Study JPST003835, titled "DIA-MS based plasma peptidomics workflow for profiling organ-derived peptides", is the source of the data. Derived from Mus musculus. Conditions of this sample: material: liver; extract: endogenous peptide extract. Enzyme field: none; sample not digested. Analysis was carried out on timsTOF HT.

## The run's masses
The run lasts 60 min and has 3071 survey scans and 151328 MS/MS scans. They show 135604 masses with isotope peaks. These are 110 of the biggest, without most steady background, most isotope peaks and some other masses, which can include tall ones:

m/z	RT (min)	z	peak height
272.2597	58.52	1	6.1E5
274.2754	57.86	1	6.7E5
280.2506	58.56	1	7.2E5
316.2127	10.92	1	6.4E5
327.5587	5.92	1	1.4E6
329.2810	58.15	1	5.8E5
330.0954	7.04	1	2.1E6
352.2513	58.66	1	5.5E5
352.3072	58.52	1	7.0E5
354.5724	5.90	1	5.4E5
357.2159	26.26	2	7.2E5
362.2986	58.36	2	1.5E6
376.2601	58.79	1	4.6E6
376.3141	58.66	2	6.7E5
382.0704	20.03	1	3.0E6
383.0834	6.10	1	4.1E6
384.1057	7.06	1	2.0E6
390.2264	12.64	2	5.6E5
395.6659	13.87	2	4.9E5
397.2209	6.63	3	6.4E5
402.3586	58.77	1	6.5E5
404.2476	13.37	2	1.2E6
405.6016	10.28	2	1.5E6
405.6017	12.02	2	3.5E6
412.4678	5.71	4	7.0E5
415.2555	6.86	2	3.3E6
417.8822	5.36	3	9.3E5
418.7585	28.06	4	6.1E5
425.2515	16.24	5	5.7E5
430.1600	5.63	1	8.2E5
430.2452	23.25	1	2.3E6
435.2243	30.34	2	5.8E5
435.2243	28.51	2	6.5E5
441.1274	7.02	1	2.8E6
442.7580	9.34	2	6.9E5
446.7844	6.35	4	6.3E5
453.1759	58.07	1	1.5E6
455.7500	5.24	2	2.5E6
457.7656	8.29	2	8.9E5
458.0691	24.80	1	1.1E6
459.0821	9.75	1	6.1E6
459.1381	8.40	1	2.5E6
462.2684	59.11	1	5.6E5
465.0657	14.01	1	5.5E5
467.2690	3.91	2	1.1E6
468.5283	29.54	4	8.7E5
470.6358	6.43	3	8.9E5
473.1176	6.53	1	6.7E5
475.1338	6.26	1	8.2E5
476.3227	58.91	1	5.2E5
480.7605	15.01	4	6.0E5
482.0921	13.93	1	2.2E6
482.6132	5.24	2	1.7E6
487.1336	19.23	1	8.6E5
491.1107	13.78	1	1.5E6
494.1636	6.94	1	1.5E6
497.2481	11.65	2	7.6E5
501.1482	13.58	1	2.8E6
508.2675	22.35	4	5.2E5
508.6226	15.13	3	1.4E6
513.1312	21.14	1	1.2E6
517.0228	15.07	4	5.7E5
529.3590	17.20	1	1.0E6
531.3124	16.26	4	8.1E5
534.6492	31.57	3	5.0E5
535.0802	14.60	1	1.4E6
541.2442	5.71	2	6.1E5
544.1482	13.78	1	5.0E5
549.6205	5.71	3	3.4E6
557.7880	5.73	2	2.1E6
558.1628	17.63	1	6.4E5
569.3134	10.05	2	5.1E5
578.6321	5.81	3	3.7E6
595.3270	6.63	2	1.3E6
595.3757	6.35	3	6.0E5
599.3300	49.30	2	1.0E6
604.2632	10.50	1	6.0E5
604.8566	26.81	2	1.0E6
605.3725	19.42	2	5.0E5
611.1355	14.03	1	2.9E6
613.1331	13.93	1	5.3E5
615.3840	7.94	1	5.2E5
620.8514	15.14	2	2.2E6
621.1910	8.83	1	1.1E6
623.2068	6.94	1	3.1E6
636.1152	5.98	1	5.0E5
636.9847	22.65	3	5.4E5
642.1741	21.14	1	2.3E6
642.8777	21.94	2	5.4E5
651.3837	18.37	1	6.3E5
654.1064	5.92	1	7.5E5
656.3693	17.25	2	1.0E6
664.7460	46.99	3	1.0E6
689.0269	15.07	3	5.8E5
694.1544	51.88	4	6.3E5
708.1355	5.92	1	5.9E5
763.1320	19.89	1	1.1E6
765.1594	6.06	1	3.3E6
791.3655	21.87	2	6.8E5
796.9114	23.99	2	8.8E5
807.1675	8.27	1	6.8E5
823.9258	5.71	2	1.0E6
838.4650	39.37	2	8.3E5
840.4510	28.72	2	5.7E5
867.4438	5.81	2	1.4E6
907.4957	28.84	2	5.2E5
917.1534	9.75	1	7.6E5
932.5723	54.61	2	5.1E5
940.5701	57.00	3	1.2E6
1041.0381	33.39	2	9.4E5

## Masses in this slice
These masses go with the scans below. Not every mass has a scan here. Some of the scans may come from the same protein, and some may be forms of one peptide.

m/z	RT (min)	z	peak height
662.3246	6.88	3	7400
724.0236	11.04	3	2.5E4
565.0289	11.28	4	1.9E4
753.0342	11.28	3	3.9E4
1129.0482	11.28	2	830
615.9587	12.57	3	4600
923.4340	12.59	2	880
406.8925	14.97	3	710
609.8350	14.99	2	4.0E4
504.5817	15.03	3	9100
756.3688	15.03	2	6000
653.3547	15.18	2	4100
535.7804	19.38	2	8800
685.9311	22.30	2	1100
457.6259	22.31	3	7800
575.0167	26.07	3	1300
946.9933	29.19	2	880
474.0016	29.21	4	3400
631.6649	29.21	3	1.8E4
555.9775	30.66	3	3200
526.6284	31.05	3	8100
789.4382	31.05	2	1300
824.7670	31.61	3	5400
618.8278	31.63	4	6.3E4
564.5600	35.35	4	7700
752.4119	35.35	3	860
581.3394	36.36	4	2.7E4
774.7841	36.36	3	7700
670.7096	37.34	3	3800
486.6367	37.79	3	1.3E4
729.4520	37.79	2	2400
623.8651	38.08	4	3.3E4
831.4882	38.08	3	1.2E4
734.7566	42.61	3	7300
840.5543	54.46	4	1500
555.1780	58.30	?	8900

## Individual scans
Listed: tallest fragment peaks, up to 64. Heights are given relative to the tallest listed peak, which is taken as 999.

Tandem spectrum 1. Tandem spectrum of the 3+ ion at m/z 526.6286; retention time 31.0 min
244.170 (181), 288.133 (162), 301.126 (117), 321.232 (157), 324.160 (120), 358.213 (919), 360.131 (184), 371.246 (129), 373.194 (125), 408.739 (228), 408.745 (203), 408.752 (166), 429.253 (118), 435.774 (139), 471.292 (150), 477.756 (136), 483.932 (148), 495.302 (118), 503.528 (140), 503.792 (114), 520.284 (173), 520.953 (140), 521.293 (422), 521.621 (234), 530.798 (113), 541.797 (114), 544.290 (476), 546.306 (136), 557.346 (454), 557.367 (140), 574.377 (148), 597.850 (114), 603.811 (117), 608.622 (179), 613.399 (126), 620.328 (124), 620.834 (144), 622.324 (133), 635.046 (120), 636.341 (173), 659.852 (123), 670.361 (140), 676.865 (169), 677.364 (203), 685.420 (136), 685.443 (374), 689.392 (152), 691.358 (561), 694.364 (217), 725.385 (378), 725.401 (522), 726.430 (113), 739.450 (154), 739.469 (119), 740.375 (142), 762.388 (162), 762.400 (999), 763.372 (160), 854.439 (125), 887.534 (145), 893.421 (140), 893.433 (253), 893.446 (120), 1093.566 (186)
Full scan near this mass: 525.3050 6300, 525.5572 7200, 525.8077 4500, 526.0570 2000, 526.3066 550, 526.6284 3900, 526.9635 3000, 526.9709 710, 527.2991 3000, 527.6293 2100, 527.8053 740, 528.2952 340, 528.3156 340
Likeliest peptide: KPIFAKMAFWNPK (99%)
Fragment assignments: 244.170: y2; 321.232: b3-H2O; 358.213: y3; 373.194: y6-NH3 2+; 408.745: b7 2+; 429.253: int(PIFA); 483.932: y12 3+; 520.953: precursor-NH3 3+; 544.290: y4; 557.346: b5; 620.328: y10 2+; 620.834: y10 2+ 13C; 676.865: y11 2+; 677.364: y11 2+ 13C; 685.443: b6; 691.358: y5; 725.385: y12 2+; 762.388: y6; 887.534: b8; 893.433: y7

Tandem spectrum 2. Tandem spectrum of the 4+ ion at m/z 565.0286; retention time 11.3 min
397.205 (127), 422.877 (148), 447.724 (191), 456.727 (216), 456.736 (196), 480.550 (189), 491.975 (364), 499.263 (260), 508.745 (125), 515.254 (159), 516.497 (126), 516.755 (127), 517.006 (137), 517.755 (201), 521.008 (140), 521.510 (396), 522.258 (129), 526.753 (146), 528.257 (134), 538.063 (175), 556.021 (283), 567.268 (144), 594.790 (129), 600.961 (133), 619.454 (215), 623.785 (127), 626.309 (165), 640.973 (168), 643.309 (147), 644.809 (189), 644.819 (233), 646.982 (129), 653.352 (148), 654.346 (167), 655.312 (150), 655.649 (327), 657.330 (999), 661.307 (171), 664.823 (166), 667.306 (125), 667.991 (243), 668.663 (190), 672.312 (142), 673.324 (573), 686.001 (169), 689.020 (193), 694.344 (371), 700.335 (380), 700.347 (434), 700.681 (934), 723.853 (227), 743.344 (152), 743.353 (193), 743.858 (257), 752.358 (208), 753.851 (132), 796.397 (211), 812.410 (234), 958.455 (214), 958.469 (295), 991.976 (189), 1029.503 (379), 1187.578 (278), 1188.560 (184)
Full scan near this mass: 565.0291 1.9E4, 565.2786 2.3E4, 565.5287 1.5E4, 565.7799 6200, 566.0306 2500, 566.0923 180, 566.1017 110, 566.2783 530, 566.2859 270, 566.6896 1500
Likeliest peptide: SAPRSTGPGTGTGTAYDRKDYV (99%)
Fragment assignments: 397.205: b9-H2O 2+; 447.724: b10-H2O 2+; 456.727: b10 2+; 499.263: b5; 515.254: y8 2+; 526.753: b12-H2O 2+; 644.809: y11 2+; 657.330: b7; 667.991: y19 3+; 673.324: y12 2+; 700.347: y20 3+; 700.681: y20 3+ 13C; 723.853: y13 2+; 743.353: y14-H2O 2+; 743.858: y14-NH3 2+; 752.358: y14 2+; 958.469: y7; 1029.503: y8; 1187.578: y10

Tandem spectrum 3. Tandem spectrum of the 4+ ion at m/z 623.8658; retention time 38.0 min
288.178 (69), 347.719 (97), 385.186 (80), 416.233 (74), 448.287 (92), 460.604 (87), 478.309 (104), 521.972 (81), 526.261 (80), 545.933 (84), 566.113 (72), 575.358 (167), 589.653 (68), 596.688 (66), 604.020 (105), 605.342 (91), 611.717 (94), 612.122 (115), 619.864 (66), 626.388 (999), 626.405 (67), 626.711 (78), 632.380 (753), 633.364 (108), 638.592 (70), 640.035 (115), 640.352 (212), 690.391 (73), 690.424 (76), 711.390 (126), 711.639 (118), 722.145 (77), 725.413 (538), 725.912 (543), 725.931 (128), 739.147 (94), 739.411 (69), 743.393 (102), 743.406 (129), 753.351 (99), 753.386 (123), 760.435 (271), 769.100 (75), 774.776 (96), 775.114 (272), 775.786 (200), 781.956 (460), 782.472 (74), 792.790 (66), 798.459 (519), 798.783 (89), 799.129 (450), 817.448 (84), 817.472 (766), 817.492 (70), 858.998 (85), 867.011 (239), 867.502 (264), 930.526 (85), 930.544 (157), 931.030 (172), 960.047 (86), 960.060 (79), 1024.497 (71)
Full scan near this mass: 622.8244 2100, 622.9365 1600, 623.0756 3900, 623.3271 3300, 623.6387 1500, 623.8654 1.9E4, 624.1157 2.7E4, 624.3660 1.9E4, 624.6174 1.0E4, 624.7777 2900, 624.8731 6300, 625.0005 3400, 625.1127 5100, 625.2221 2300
Likeliest peptide: VAALPRGSRVEIEAIAVQGPFIKA (90%)
Fragment assignments: 288.178: y5 2+; 478.309: y4; 575.358: y5; 632.380: y6; 640.035: b19 3+; 725.413: b14 2+; 725.912: b14 2+ 13C; 743.406: y14 2+; 760.435: y7; 774.776: y22 3+; 781.956: b15 2+; 798.459: y23 3+; 817.472: b16 2+; 867.011: b17 2+; 930.544: y9; 931.030: b18 2+

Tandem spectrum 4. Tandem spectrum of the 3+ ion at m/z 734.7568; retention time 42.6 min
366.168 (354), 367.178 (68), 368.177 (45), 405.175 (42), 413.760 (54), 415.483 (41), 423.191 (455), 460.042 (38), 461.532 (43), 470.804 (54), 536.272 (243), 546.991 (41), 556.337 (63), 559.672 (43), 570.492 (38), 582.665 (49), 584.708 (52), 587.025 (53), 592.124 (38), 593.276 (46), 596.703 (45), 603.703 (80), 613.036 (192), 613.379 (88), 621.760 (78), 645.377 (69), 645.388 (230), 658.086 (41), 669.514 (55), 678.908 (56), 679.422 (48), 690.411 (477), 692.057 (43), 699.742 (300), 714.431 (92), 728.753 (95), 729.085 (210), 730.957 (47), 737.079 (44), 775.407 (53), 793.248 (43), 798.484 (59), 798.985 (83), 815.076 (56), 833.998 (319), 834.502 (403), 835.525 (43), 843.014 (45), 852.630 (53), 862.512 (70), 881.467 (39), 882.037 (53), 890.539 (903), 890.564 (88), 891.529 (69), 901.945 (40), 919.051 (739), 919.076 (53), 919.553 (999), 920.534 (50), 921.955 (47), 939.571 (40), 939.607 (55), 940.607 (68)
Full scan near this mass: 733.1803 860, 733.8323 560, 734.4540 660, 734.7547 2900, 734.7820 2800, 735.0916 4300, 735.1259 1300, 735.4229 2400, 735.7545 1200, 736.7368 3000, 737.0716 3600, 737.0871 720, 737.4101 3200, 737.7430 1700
Likeliest peptide: (+42.01)-SSIIRKVISTTKAPAAIGPYS (80%); else SSIIRKVISTTK(+42.01)APAAIGPYS (5%); else other (15%)
Fragment assignments, taking the likeliest candidate: 366.168: y3; 405.175: y4-H2O; 413.760: b7 2+; 423.191: y4; 536.272: y5; 678.908: b12 2+; 714.431: b13 2+; 728.753: precursor-H2O 3+; 729.085: precursor-NH3 3+; 775.407: y8; 798.484: b15 2+; 798.985: b15 2+ 13C; 833.998: b16 2+; 834.502: b16 2+ 13C; 882.037: b17-NH3 2+; 890.539: b17 2+; 919.051: b18 2+; 919.553: b18 2+ 13C; 939.607: b8

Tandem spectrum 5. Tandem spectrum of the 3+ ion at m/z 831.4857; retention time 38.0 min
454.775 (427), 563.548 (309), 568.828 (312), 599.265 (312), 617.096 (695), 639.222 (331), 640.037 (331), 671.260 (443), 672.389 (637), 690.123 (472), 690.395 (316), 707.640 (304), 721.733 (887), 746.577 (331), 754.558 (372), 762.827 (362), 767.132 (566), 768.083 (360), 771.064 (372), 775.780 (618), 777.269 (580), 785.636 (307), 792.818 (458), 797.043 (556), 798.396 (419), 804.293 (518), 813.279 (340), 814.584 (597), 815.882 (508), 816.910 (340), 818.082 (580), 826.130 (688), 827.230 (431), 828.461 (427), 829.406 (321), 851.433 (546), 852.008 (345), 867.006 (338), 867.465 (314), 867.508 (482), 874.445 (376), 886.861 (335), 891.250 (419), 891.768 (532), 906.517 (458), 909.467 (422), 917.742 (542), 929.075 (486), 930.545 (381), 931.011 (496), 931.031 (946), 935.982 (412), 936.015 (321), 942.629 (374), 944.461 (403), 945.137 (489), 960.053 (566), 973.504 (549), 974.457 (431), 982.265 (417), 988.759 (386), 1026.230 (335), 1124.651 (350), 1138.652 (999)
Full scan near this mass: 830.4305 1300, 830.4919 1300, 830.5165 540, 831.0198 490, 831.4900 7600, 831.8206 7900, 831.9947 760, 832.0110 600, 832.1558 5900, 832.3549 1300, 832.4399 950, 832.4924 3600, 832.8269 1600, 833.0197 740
The same neutral mass as scan 3, at another charge and at about the same time. Recurring here: scan 3's b17 2+, b18 2+ and y9.
Likeliest peptide: VAALPRGSRVEIEAIAVQGPFIKA (60%); else other (40%)
Fragment assignments: 454.775: b9 2+; 568.828: b11 2+; 867.006: b17 2+; 867.508: b17 2+ 13C; 930.545: y9; 931.031: b18 2+

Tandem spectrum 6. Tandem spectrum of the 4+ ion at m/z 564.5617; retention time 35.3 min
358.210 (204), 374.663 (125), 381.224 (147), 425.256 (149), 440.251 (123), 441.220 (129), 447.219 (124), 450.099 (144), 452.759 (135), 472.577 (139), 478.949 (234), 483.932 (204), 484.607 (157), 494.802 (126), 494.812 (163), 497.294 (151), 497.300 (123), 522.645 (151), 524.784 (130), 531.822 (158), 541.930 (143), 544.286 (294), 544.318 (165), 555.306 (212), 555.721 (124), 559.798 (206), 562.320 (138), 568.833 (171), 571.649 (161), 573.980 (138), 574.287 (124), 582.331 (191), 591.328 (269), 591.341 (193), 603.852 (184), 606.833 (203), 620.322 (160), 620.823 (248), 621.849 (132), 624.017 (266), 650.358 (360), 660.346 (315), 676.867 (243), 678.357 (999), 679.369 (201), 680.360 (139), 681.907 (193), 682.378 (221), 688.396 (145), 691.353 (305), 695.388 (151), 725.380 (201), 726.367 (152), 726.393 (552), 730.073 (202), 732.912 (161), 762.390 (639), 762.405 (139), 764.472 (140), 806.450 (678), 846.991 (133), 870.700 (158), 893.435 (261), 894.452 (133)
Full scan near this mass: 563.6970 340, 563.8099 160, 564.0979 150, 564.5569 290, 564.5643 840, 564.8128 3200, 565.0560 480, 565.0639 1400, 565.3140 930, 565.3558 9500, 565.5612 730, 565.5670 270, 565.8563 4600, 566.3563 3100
Relative to scan 1, the neutral mass is about 677.35 Da heavier. The peaks in common include scan 1's y4, y5, y6, y7, y10 2+, y11 2+, y12 2+ and y12 3+.
Likeliest peptide: SSRFLSKPIFAKMAFWNPK (99%)
Fragment assignments: 358.210: y3; 447.219: y7 2+; 483.932: y12 3+; 544.286: y4; 574.287: b5-NH3; 582.331: b10 2+; 591.328: b5; 620.322: y10 2+; 650.358: a6; 660.346: b6-H2O; 676.867: y11 2+; 678.357: b6; 681.907: b12 2+; 691.353: y5; 725.380: y12 2+; 762.390: y6; 806.450: b7; 893.435: y7

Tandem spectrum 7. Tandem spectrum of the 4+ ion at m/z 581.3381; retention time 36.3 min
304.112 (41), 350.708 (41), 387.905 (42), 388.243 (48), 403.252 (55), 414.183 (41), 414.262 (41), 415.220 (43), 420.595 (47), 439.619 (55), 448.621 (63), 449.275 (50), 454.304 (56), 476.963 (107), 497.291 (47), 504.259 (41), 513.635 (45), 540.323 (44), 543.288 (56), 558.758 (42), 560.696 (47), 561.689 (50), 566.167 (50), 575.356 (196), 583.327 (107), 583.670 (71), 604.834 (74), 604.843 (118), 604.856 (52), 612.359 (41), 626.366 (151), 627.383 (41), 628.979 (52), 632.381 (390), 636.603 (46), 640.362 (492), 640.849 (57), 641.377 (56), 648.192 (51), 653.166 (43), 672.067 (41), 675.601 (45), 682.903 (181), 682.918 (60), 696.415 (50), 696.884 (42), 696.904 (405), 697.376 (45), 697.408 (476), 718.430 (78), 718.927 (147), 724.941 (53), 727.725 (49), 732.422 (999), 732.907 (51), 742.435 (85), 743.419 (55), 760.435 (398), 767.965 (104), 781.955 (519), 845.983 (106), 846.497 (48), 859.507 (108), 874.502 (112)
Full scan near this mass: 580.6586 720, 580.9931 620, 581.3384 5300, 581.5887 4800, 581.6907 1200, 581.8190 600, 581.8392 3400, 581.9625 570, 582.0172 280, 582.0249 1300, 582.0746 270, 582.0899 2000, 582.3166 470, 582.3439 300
Relative to scan 3, this peptide measures about 170.11 Da lighter. Recurring here: scan 3's y5, y6, y7 and y14 2+. Moved by the same mass, divided by the ion's charge: that scan's b14 2+ to 640.362 (b12 2+ here), b15 2+ to 696.904 (b13 2+ here), b16 2+ to 732.422 (b14 2+ here), b17 2+ to 781.955 (b15 2+ here), b18 2+ to 845.983 (b16 2+ here).
Likeliest peptide: ALPRGSRVEIEAIAVQGPFIKA (90%)
Fragment assignments: 540.323: b10 2+; 575.356: y5; 583.327: b17 3+; 604.843: b11 2+; 632.381: y6; 640.362: b12 2+; 696.904: b13 2+; 697.408: b13 2+ 13C; 732.422: b14 2+; 743.419: y14 2+; 760.435: y7; 781.955: b15 2+; 845.983: b16 2+; 859.507: y8; 874.502: b17 2+

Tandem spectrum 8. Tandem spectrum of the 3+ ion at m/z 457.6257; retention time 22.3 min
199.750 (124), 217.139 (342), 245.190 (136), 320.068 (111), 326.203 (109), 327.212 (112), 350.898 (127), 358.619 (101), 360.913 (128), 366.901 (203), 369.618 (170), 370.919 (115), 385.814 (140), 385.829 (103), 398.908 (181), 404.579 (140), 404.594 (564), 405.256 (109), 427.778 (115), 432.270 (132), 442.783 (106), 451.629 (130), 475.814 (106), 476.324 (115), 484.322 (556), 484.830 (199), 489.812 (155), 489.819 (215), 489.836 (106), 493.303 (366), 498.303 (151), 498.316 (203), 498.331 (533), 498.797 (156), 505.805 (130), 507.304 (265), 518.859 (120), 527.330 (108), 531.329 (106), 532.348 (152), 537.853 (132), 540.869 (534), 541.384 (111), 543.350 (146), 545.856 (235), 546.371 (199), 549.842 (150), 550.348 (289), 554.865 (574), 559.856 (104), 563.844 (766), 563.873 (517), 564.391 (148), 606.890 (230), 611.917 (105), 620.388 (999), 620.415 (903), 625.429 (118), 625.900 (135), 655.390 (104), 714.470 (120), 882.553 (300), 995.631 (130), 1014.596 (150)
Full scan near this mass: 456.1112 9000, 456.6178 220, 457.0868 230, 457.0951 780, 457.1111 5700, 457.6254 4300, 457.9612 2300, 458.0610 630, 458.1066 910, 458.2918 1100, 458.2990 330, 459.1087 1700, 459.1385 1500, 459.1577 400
Likeliest peptide: MLQKREKVLLL (98%)
Fragment assignments: 217.139: a2; 245.190: y2; 498.303: b8-H2O 2+; 507.304: b8 2+; 554.865: y9-H2O 2+; 563.844: b9 2+; 563.873: y9 2+; 620.388: b10 2+; 620.415: y10 2+

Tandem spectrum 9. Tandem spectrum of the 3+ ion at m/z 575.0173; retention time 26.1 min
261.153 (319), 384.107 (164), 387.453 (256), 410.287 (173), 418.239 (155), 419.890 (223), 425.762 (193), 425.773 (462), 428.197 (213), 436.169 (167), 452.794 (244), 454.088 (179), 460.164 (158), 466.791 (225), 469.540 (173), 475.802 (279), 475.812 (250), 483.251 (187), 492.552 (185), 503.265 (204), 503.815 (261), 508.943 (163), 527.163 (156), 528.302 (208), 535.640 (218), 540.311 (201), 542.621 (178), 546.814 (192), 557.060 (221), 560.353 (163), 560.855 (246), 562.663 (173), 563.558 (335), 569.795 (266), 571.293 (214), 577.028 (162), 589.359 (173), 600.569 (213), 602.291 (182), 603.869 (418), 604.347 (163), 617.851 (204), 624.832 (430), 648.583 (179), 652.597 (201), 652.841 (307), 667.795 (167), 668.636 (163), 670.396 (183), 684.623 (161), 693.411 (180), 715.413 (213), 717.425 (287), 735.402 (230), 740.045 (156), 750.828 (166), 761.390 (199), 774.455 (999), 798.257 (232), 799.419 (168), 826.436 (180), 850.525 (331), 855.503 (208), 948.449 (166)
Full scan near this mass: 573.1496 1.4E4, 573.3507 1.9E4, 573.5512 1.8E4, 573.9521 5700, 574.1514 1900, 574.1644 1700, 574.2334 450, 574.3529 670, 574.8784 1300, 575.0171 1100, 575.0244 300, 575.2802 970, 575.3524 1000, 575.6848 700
Likeliest peptide: KGIRPAINVGLSVSRVG (90%)
Fragment assignments: 418.239: y4; 425.762: b8 2+; 466.791: b9-NH3 2+; 503.815: b10 2+; 560.353: b11 2+; 603.869: b12 2+; 604.347: y6; 717.425: y7; 774.455: y8; 850.525: b8; 855.503: y9-H2O

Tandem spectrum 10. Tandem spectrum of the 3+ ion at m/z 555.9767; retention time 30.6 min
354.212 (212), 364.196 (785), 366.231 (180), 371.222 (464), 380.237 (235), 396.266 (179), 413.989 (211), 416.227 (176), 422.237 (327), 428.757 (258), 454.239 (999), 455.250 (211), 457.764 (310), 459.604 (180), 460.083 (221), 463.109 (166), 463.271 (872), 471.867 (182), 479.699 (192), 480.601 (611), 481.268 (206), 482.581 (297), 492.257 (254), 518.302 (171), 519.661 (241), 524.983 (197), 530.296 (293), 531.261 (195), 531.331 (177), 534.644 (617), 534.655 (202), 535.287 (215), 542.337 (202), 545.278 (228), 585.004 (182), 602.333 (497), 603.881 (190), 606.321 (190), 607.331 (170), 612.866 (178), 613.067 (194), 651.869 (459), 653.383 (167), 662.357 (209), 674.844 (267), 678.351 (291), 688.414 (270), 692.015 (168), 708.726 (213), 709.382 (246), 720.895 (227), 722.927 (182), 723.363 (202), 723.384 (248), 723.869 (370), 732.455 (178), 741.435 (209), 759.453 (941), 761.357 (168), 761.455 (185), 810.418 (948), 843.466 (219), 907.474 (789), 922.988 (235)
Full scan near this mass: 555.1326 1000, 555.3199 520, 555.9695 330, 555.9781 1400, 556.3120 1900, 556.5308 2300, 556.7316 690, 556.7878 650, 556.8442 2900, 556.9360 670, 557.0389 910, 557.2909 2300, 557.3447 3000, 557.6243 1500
Likeliest peptide: (+42.01)-ALHVPKAPGFAQM(+15.99)LK (99%)
Fragment assignments: 354.212: int(KAPG); 364.196: b3; 371.222: b7-H2O 2+; 422.237: y8-CH4SO 2+; 428.757: b8 2+; 454.239: y8 2+; 463.271: b4; 480.601: y13 3+; 534.644: precursor-CH4SO 3+; 535.287: y4; 602.333: y11 2+; 606.321: y5; 651.869: y12 2+; 688.414: b6; 741.435: b7-H2O; 759.453: b7; 810.418: y7; 907.474: y8

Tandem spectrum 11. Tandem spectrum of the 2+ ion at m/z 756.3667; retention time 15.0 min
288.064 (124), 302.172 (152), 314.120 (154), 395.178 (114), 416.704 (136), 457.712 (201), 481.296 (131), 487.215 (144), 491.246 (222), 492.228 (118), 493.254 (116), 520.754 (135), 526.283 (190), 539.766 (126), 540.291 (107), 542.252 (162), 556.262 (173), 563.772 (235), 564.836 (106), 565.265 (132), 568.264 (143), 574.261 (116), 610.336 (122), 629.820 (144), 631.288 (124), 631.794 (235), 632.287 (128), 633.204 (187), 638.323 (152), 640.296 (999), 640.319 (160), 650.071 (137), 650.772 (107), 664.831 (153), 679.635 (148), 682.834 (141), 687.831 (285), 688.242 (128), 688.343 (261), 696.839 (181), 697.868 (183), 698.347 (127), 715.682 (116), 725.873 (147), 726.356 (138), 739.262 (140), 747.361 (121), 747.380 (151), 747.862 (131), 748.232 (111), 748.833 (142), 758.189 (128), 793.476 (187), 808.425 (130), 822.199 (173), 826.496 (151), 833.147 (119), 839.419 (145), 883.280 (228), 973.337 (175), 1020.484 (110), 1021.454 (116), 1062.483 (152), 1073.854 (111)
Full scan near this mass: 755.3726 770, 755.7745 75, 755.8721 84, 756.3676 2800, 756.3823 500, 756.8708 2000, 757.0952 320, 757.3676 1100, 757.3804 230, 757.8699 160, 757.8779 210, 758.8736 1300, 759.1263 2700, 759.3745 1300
Likeliest peptide: RAAKMNDSFGGGSLT (90%)
Fragment assignments: 302.172: y3-H2O; 491.246: y6; 539.766: b10 2+; 568.264: b11 2+; 631.288: b13-H2O 2+; 631.794: b13-NH3 2+; 638.323: y7; 640.296: b13 2+; 687.831: b14-H2O 2+; 696.839: b14 2+; 747.361: precursor-H2O 2+; 747.862: precursor-NH3 2+

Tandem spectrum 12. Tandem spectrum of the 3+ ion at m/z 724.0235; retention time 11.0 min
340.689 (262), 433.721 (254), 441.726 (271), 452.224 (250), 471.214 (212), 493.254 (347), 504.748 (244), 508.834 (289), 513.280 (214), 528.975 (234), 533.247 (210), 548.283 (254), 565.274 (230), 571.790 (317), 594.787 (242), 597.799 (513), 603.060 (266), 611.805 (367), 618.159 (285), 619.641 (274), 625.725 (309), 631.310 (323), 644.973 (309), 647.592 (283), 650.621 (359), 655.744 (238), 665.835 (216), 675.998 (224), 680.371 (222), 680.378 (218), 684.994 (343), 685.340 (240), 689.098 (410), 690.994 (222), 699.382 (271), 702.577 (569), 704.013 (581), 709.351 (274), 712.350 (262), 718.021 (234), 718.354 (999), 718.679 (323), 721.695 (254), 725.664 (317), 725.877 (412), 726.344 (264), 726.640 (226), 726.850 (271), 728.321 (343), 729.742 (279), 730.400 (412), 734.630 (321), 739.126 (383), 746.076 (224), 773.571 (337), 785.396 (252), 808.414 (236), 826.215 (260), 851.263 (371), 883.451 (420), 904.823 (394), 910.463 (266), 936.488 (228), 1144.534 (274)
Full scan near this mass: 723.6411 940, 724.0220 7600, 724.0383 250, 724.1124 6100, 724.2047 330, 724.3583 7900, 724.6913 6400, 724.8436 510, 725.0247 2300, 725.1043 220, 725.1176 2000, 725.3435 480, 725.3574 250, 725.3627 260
Likeliest peptide: APRSTGPGTGTGTAYDRKDYV (60%); else other (40%)
Fragment assignments: 340.689: y5 2+; 441.726: b10 2+; 471.214: y7-NH3 2+; 513.280: b5; 597.799: b14-H2O 2+; 680.371: y5; 718.021: precursor-H2O 3+; 718.354: precursor-NH3 3+

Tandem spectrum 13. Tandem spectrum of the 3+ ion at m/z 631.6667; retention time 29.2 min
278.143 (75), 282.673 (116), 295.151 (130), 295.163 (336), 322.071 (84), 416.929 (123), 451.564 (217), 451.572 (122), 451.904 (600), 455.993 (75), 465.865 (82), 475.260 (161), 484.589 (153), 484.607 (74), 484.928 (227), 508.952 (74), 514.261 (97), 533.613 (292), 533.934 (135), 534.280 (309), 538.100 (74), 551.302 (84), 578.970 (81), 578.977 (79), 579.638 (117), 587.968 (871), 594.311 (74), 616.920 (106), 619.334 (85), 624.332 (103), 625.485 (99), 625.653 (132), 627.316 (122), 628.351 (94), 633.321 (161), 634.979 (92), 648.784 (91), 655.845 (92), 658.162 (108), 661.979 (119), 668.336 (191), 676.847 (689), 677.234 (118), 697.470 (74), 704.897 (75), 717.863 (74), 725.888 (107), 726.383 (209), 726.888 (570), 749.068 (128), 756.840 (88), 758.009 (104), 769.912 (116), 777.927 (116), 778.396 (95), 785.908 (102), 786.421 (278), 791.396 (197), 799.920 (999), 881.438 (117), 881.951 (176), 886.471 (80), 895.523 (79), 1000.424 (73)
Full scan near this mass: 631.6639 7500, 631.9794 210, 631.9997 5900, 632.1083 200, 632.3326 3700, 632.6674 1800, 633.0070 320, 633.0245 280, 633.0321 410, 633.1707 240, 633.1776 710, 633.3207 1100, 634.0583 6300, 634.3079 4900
Likeliest peptide: RRPPGREAYPGDVFYL (90%)
Fragment assignments: 282.673: b5 2+; 295.163: y2; 619.334: b11 2+; 625.653: precursor-H2O 3+; 668.336: b12-NH3 2+; 676.847: b12 2+; 717.863: b13-NH3 2+; 726.383: b13 2+; 791.396: b14-NH3 2+; 799.920: b14 2+; 881.438: b15 2+

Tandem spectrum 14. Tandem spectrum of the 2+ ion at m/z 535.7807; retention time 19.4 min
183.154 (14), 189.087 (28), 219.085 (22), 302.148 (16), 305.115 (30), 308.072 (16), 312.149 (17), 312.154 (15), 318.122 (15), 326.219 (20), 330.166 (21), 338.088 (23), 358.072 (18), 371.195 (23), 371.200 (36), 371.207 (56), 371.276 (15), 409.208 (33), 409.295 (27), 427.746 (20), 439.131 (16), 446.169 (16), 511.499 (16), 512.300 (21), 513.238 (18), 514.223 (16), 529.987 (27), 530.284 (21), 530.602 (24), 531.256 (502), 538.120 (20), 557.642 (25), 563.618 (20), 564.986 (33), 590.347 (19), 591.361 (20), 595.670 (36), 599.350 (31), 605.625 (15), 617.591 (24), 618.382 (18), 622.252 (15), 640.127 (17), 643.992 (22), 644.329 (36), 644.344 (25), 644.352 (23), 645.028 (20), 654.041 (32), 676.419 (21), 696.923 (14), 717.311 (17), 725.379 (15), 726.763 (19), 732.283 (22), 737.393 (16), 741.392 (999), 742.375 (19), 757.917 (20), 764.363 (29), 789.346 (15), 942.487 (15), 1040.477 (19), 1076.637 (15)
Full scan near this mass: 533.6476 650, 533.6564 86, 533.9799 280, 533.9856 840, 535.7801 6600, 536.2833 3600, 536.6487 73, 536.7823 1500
Likeliest peptide: ESIPLPDRGS (90%)
Fragment assignments: 189.087: a2; 302.148: y3-NH3; 312.154: b3-H2O; 330.166: b3; 371.200: y7 2+; 409.208: b4-H2O; 427.746: y8 2+; 513.238: y5-H2O; 514.223: y5-NH3; 531.256: y5; 644.344: y6; 741.392: y7

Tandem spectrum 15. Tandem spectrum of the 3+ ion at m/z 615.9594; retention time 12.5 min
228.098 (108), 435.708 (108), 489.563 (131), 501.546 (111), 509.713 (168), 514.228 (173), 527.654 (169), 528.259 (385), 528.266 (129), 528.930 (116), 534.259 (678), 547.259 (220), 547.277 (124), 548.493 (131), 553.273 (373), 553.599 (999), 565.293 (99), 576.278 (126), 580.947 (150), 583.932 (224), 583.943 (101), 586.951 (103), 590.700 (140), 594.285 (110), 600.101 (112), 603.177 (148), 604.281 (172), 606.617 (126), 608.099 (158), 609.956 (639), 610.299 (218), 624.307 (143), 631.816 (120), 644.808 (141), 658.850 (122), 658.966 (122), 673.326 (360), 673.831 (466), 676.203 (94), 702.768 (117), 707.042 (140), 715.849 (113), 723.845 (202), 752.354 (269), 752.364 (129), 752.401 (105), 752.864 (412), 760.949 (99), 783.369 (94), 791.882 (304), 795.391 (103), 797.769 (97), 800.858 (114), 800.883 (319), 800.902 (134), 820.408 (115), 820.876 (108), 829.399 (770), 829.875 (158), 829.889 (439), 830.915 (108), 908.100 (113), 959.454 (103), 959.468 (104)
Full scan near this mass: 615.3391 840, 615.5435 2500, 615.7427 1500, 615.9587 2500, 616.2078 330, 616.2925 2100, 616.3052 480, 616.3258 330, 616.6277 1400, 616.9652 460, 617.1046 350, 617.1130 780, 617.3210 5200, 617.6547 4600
Against scan 2, this peptide measures about 411.23 Da lighter. Recurring here: that scan's y11 2+, y12 2+, y13 2+ and y14 2+.
Likeliest peptide: STGPGTGTGTAYDRKDYV (99%)
Fragment assignments: 228.098: b3-H2O; 534.259: y15 3+; 594.285: y10 2+; 609.956: precursor-H2O 3+; 644.808: y11 2+; 673.326: y12 2+; 673.831: y12 2+ 13C; 723.845: y13 2+; 752.354: y14 2+; 783.369: b16 2+; 791.882: y15-H2O 2+; 795.391: y6; 800.883: y15 2+; 820.876: y16-NH3 2+; 829.399: y16 2+

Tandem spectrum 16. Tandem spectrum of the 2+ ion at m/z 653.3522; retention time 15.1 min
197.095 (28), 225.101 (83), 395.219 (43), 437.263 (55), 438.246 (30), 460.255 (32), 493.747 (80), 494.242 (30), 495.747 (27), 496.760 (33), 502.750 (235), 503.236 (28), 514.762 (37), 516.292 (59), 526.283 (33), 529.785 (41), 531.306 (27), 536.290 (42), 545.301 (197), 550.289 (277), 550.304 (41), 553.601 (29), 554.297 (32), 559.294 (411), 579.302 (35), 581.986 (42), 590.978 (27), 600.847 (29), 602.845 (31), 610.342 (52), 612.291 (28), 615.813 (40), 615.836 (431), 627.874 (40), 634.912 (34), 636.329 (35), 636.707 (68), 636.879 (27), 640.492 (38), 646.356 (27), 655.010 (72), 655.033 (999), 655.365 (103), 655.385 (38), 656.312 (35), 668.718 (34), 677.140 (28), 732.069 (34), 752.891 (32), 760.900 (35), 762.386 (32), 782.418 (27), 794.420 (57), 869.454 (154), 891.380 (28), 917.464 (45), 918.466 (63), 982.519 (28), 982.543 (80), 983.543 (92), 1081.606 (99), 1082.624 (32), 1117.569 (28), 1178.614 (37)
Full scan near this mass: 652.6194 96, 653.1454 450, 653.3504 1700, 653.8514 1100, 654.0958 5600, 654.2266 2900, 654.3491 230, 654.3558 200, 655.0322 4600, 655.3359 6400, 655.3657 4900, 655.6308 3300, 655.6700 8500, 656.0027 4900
Likeliest peptide: SHVISQHQSLLG (99%)
Fragment assignments: 225.101: b2; 493.747: b9-H2O 2+; 494.242: b9-NH3 2+; 502.750: b9 2+; 550.289: b10-H2O 2+; 559.294: b10 2+; 615.836: b11 2+; 782.418: y7; 869.454: y8; 917.464: b8; 982.543: y9; 983.543: y9 13C; 1081.606: y10; 1117.569: b10

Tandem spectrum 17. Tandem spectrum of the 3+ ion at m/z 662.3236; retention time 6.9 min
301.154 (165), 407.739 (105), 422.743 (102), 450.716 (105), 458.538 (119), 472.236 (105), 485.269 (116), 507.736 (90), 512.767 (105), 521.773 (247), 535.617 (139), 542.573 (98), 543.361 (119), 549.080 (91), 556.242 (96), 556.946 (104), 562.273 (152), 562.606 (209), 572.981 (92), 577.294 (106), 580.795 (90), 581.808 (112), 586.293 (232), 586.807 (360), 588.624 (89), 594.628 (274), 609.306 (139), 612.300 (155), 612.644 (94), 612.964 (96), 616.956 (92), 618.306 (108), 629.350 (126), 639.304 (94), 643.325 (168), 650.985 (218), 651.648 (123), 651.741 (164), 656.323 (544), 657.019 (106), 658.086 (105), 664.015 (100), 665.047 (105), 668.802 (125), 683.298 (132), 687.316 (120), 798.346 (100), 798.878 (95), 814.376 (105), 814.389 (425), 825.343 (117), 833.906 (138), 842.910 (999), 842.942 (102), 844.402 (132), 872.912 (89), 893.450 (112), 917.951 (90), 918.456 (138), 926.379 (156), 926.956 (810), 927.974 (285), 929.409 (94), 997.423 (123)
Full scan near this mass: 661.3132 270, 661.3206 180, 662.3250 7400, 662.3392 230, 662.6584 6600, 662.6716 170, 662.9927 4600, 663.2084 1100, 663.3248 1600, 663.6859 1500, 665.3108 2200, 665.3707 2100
Likeliest peptide: EKKEVVEEAENGRDAPAN (90%)
Fragment assignments: 301.154: y3; 507.736: y10 2+; 512.767: b9-H2O 2+; 521.773: b9 2+; 577.294: b10-H2O 2+; 586.293: b10 2+; 643.325: y6; 656.323: precursor-H2O 3+; 683.298: y7-NH3; 798.878: b14-NH3 2+; 814.376: y8; 833.906: b15-H2O 2+; 842.910: b15 2+; 917.951: b17-H2O 2+; 918.456: b17-NH3 2+; 926.379: y9-NH3; 926.956: b17 2+; 997.423: y10-NH3

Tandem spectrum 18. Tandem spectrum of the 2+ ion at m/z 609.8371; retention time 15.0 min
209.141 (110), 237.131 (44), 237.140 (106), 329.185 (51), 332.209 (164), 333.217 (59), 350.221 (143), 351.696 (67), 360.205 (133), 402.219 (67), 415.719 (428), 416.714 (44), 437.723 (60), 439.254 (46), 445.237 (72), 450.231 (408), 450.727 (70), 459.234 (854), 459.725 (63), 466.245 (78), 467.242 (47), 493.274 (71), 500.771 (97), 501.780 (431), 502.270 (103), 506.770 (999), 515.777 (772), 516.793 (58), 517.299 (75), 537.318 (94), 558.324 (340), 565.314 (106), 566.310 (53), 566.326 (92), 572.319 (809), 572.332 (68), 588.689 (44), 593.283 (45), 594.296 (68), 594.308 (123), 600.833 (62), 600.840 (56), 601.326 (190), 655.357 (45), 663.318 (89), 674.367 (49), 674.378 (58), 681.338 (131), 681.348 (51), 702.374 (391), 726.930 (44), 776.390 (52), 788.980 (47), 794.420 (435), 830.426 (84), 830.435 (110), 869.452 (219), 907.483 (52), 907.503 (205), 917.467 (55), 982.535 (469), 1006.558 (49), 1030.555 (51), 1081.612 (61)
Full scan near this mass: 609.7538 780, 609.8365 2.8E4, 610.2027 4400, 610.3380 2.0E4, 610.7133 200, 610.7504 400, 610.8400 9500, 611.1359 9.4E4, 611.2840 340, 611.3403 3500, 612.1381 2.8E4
Relative to scan 16, this peptide measures about 87.03 Da lighter. Shared peaks include scan 16's y8, y9 and y10. Moved by the same mass, divided by the ion's charge: that scan's b8 to 830.426 (b7 here), b9 2+ to 459.234 (b8 2+ here), b10 to 1030.555 (b9 here), b10 2+ to 515.777 (b9 2+ here), b11 2+ to 572.319 (b10 2+ here).
Likeliest peptide: HVISQHQSLLG (99%)
Fragment assignments: 209.141: a2; 237.131: b2; 329.185: int(ISQ); 332.209: b3-H2O; 350.221: b3; 415.719: b7 2+; 450.231: b8-H2O 2+; 450.727: b8-NH3 2+; 459.234: b8 2+; 466.245: int(ISQH); 506.770: b9-H2O 2+; 515.777: b9 2+; 517.299: y5; 537.318: a5; 565.314: b5; 572.319: b10 2+; 600.833: precursor-H2O 2+; 601.326: precursor-NH3 2+; 674.378: a6; 702.374: b6; 830.426: b7; 869.452: y8; 917.467: b8; 982.535: y9; 1030.555: b9; 1081.612: y10

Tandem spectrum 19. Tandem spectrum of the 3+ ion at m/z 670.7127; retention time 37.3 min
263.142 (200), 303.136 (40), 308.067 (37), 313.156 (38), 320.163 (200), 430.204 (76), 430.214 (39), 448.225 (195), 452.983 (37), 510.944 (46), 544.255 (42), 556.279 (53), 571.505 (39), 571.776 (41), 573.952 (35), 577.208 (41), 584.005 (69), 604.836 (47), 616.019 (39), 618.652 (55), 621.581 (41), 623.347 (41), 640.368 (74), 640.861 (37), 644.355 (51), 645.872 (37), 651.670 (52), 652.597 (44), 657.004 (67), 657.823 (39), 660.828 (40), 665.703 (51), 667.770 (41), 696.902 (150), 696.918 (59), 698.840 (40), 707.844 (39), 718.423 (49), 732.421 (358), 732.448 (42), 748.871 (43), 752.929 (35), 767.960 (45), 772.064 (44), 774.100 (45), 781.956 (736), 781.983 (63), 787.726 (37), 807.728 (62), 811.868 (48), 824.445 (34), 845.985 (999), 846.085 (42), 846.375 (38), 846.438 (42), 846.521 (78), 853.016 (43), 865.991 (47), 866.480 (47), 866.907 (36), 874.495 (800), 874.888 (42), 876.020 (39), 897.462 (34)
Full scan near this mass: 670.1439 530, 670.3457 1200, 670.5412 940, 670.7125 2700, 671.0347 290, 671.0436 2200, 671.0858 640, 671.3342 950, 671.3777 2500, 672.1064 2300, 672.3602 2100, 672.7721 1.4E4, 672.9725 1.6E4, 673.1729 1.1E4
Against scan 7, this peptide measures about 312.21 Da lighter. The peaks in common include scan 7's b11 2+, b12 2+, b13 2+, b14 2+, b15 2+, b16 2+ and b17 2+. Shifted by that mass: that scan's y5 to 263.142 (y2 here), y7 to 448.225 (y4 here).
Likeliest peptide: ALPRGSRVEIEAIAVQGPF (90%)
Fragment assignments: 263.142: y2; 320.163: y3; 448.225: y4; 604.836: b11 2+; 640.368: b12 2+; 696.902: b13 2+; 732.421: b14 2+; 781.956: b15 2+; 845.985: b16 2+; 865.991: b17-NH3 2+; 874.495: b17 2+

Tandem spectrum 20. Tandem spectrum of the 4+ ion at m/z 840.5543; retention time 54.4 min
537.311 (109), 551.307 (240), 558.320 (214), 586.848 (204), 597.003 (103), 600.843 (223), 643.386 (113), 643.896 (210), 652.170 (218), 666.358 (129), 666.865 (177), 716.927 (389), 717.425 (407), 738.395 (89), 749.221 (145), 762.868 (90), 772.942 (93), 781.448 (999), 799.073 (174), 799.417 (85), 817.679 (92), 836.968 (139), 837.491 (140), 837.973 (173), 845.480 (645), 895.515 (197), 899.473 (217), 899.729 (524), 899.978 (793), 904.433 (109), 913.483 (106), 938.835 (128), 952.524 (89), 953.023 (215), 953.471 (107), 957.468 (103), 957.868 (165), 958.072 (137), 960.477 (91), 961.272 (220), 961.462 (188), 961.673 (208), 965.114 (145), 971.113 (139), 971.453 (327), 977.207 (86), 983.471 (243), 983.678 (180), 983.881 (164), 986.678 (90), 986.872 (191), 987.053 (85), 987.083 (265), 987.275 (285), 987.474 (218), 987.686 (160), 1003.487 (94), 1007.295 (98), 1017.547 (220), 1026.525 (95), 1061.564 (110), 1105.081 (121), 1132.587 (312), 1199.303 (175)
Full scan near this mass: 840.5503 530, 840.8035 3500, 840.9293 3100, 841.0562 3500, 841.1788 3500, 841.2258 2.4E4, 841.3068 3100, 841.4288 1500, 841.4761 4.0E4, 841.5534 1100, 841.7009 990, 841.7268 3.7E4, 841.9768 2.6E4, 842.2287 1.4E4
Likeliest peptide: unidentified

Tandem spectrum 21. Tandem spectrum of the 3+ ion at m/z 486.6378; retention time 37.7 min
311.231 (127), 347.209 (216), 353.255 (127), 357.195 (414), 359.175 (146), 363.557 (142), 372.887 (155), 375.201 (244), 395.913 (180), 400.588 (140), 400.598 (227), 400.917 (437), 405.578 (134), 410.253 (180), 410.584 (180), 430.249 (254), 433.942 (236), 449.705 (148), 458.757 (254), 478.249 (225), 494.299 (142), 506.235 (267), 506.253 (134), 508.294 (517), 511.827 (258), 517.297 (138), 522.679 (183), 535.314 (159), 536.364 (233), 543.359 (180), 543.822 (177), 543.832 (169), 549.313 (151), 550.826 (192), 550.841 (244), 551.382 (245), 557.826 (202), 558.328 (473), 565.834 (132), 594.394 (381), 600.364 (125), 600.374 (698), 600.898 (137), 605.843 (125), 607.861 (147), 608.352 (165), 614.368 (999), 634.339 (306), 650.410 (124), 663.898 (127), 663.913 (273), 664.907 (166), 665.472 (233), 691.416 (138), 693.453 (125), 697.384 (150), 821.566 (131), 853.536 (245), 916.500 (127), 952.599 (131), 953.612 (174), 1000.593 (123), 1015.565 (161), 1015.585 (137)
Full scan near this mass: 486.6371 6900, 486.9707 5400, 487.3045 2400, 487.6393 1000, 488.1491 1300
Likeliest peptide: (+42.01)-GKFMKPGKVVLVL (99%)
Fragment assignments: 347.209: a3; 357.195: b3-H2O; 375.201: b3; 458.757: b8 2+; 478.249: a4; 506.235: b4; 508.294: b9 2+; 549.313: b10-NH3 2+; 557.826: b10 2+; 594.394: int(PGKVVL); 605.843: b11-NH3 2+; 614.368: b11 2+; 634.339: b5; 663.898: b12 2+; 916.500: b8; 1015.585: b9

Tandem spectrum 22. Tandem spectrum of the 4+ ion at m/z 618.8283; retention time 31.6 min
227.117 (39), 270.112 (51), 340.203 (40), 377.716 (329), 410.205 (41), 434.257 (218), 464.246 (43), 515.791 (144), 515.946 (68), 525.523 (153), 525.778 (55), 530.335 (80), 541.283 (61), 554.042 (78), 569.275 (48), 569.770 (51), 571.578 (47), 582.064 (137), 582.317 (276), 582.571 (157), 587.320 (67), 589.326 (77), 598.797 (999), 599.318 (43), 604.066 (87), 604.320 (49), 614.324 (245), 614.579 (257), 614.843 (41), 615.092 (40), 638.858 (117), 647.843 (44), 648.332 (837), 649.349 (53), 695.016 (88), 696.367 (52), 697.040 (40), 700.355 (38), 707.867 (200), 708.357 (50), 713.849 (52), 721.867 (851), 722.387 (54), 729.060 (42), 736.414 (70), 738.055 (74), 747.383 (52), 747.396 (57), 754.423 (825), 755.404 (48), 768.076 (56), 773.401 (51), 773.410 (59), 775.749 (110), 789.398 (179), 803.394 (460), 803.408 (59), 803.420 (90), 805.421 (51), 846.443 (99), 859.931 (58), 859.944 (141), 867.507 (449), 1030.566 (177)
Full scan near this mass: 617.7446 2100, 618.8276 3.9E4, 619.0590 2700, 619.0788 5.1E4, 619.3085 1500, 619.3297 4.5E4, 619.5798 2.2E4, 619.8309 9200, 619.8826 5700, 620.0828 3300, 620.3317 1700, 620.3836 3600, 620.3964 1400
Likeliest peptide: RPPGREAYPGDVFYLHSRLLE (99%)
Fragment assignments: 270.112: int(PGD); 377.716: y6 2+; 434.257: y7 2+; 464.246: b8 2+; 515.791: y8 2+; 515.946: y13 3+; 530.335: y4; 541.283: b10 2+; 589.326: y9 2+; 598.797: b11 2+; 614.324: precursor-H2O 4+; 614.579: precursor-NH3 4+; 638.858: y10 2+; 648.332: b12 2+; 696.367: y11 2+; 700.355: b18 3+; 721.867: b13 2+; 736.414: y6-H2O; 738.055: b19 3+; 747.383: b7-NH3; 754.423: y6; 773.410: y13 2+; 775.749: b20 3+; 803.394: b14 2+; 859.931: b15 2+; 867.507: y7; 1030.566: y8

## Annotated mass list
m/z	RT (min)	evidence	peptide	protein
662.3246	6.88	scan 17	EKKEVVEEAENGRDAPAN	Ptma
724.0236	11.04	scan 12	APRSTGPGTGTGTAYDRKDYV (uncertain)	Cldn3, if the peptide is right
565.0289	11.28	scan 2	SAPRSTGPGTGTGTAYDRKDYV	Cldn3
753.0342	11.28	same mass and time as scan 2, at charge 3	SAPRSTGPGTGTGTAYDRKDYV	Cldn3
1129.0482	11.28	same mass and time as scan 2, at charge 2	SAPRSTGPGTGTGTAYDRKDYV	Cldn3
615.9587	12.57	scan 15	STGPGTGTGTAYDRKDYV	Cldn3
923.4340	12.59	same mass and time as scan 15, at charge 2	STGPGTGTGTAYDRKDYV	Cldn3
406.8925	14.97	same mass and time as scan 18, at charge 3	HVISQHQSLLG	Atp5f1a
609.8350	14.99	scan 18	HVISQHQSLLG	Atp5f1a
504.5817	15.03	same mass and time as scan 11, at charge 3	RAAKMNDSFGGGSLT	Atp5f1a
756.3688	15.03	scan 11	RAAKMNDSFGGGSLT	Atp5f1a
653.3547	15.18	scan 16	SHVISQHQSLLG	Atp5f1a
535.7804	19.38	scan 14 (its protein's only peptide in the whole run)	ESIPLPDRGS	Pnp (rests on one peptide)
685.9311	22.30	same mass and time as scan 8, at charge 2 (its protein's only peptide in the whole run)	MLQKREKVLLL	Dis3l (rests on one peptide)
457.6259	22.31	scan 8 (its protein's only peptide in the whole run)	MLQKREKVLLL	Dis3l (rests on one peptide)
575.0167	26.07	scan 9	KGIRPAINVGLSVSRVG	Atp5f1a
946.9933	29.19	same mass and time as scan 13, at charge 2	RRPPGREAYPGDVFYL	Atp5f1a
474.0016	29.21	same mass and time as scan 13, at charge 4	RRPPGREAYPGDVFYL	Atp5f1a
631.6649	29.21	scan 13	RRPPGREAYPGDVFYL	Atp5f1a
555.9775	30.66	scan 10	(+42.01)-ALHVPKAPGFAQM(+15.99)LK	Cct8
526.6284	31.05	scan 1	KPIFAKMAFWNPK	Gstm2
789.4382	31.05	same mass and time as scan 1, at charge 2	KPIFAKMAFWNPK	Gstm2
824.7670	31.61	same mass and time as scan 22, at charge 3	RPPGREAYPGDVFYLHSRLLE	Atp5f1a
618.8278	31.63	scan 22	RPPGREAYPGDVFYLHSRLLE	Atp5f1a
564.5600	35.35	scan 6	SSRFLSKPIFAKMAFWNPK	Gstm2
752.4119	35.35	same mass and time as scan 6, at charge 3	SSRFLSKPIFAKMAFWNPK	Gstm2
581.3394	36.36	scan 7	ALPRGSRVEIEAIAVQGPFIKA	Rida
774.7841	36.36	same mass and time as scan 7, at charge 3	ALPRGSRVEIEAIAVQGPFIKA	Rida
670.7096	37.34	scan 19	ALPRGSRVEIEAIAVQGPF	Rida
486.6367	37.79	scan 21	(+42.01)-GKFMKPGKVVLVL	Rpl27
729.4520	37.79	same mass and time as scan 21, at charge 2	(+42.01)-GKFMKPGKVVLVL	Rpl27
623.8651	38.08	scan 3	VAALPRGSRVEIEAIAVQGPFIKA	Rida
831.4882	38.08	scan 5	VAALPRGSRVEIEAIAVQGPFIKA (uncertain)	Rida, if the peptide is right
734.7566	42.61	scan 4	(+42.01)-SSIIRKVISTTKAPAAIGPYS (site uncertain)	Rida
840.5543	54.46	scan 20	unassigned	-
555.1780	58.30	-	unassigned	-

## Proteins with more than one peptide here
- Scans 1 and 6: 2 peptides of Glutathione S-transferase Mu 2 (Gstm2, P15626). These scans cover residues 200-218 of its 218 residues.
- Scans 2 and 15: 2 peptides of Claudin-3 (Cldn3, Q9Z0G9). These scans cover residues 198-219 of its 219 residues. Scan 12 may belong here too.
- Scans 3, 4, 7 and 19: 4 peptides of 2-iminobutanoate/2-iminopropanoate deaminase (Rida, P52760). These scans cover residues 2-22 and 112-135 of its 135 residues. Scan 5 may belong here too.
- Scans 9, 11, 13, 16, 18 and 22: 6 peptides of ATP synthase F(1) complex subunit alpha, mitochondrial (Atp5f1a, Q03265). These scans cover residues 329-365, 402-418 and 513-524 of its 553 residues.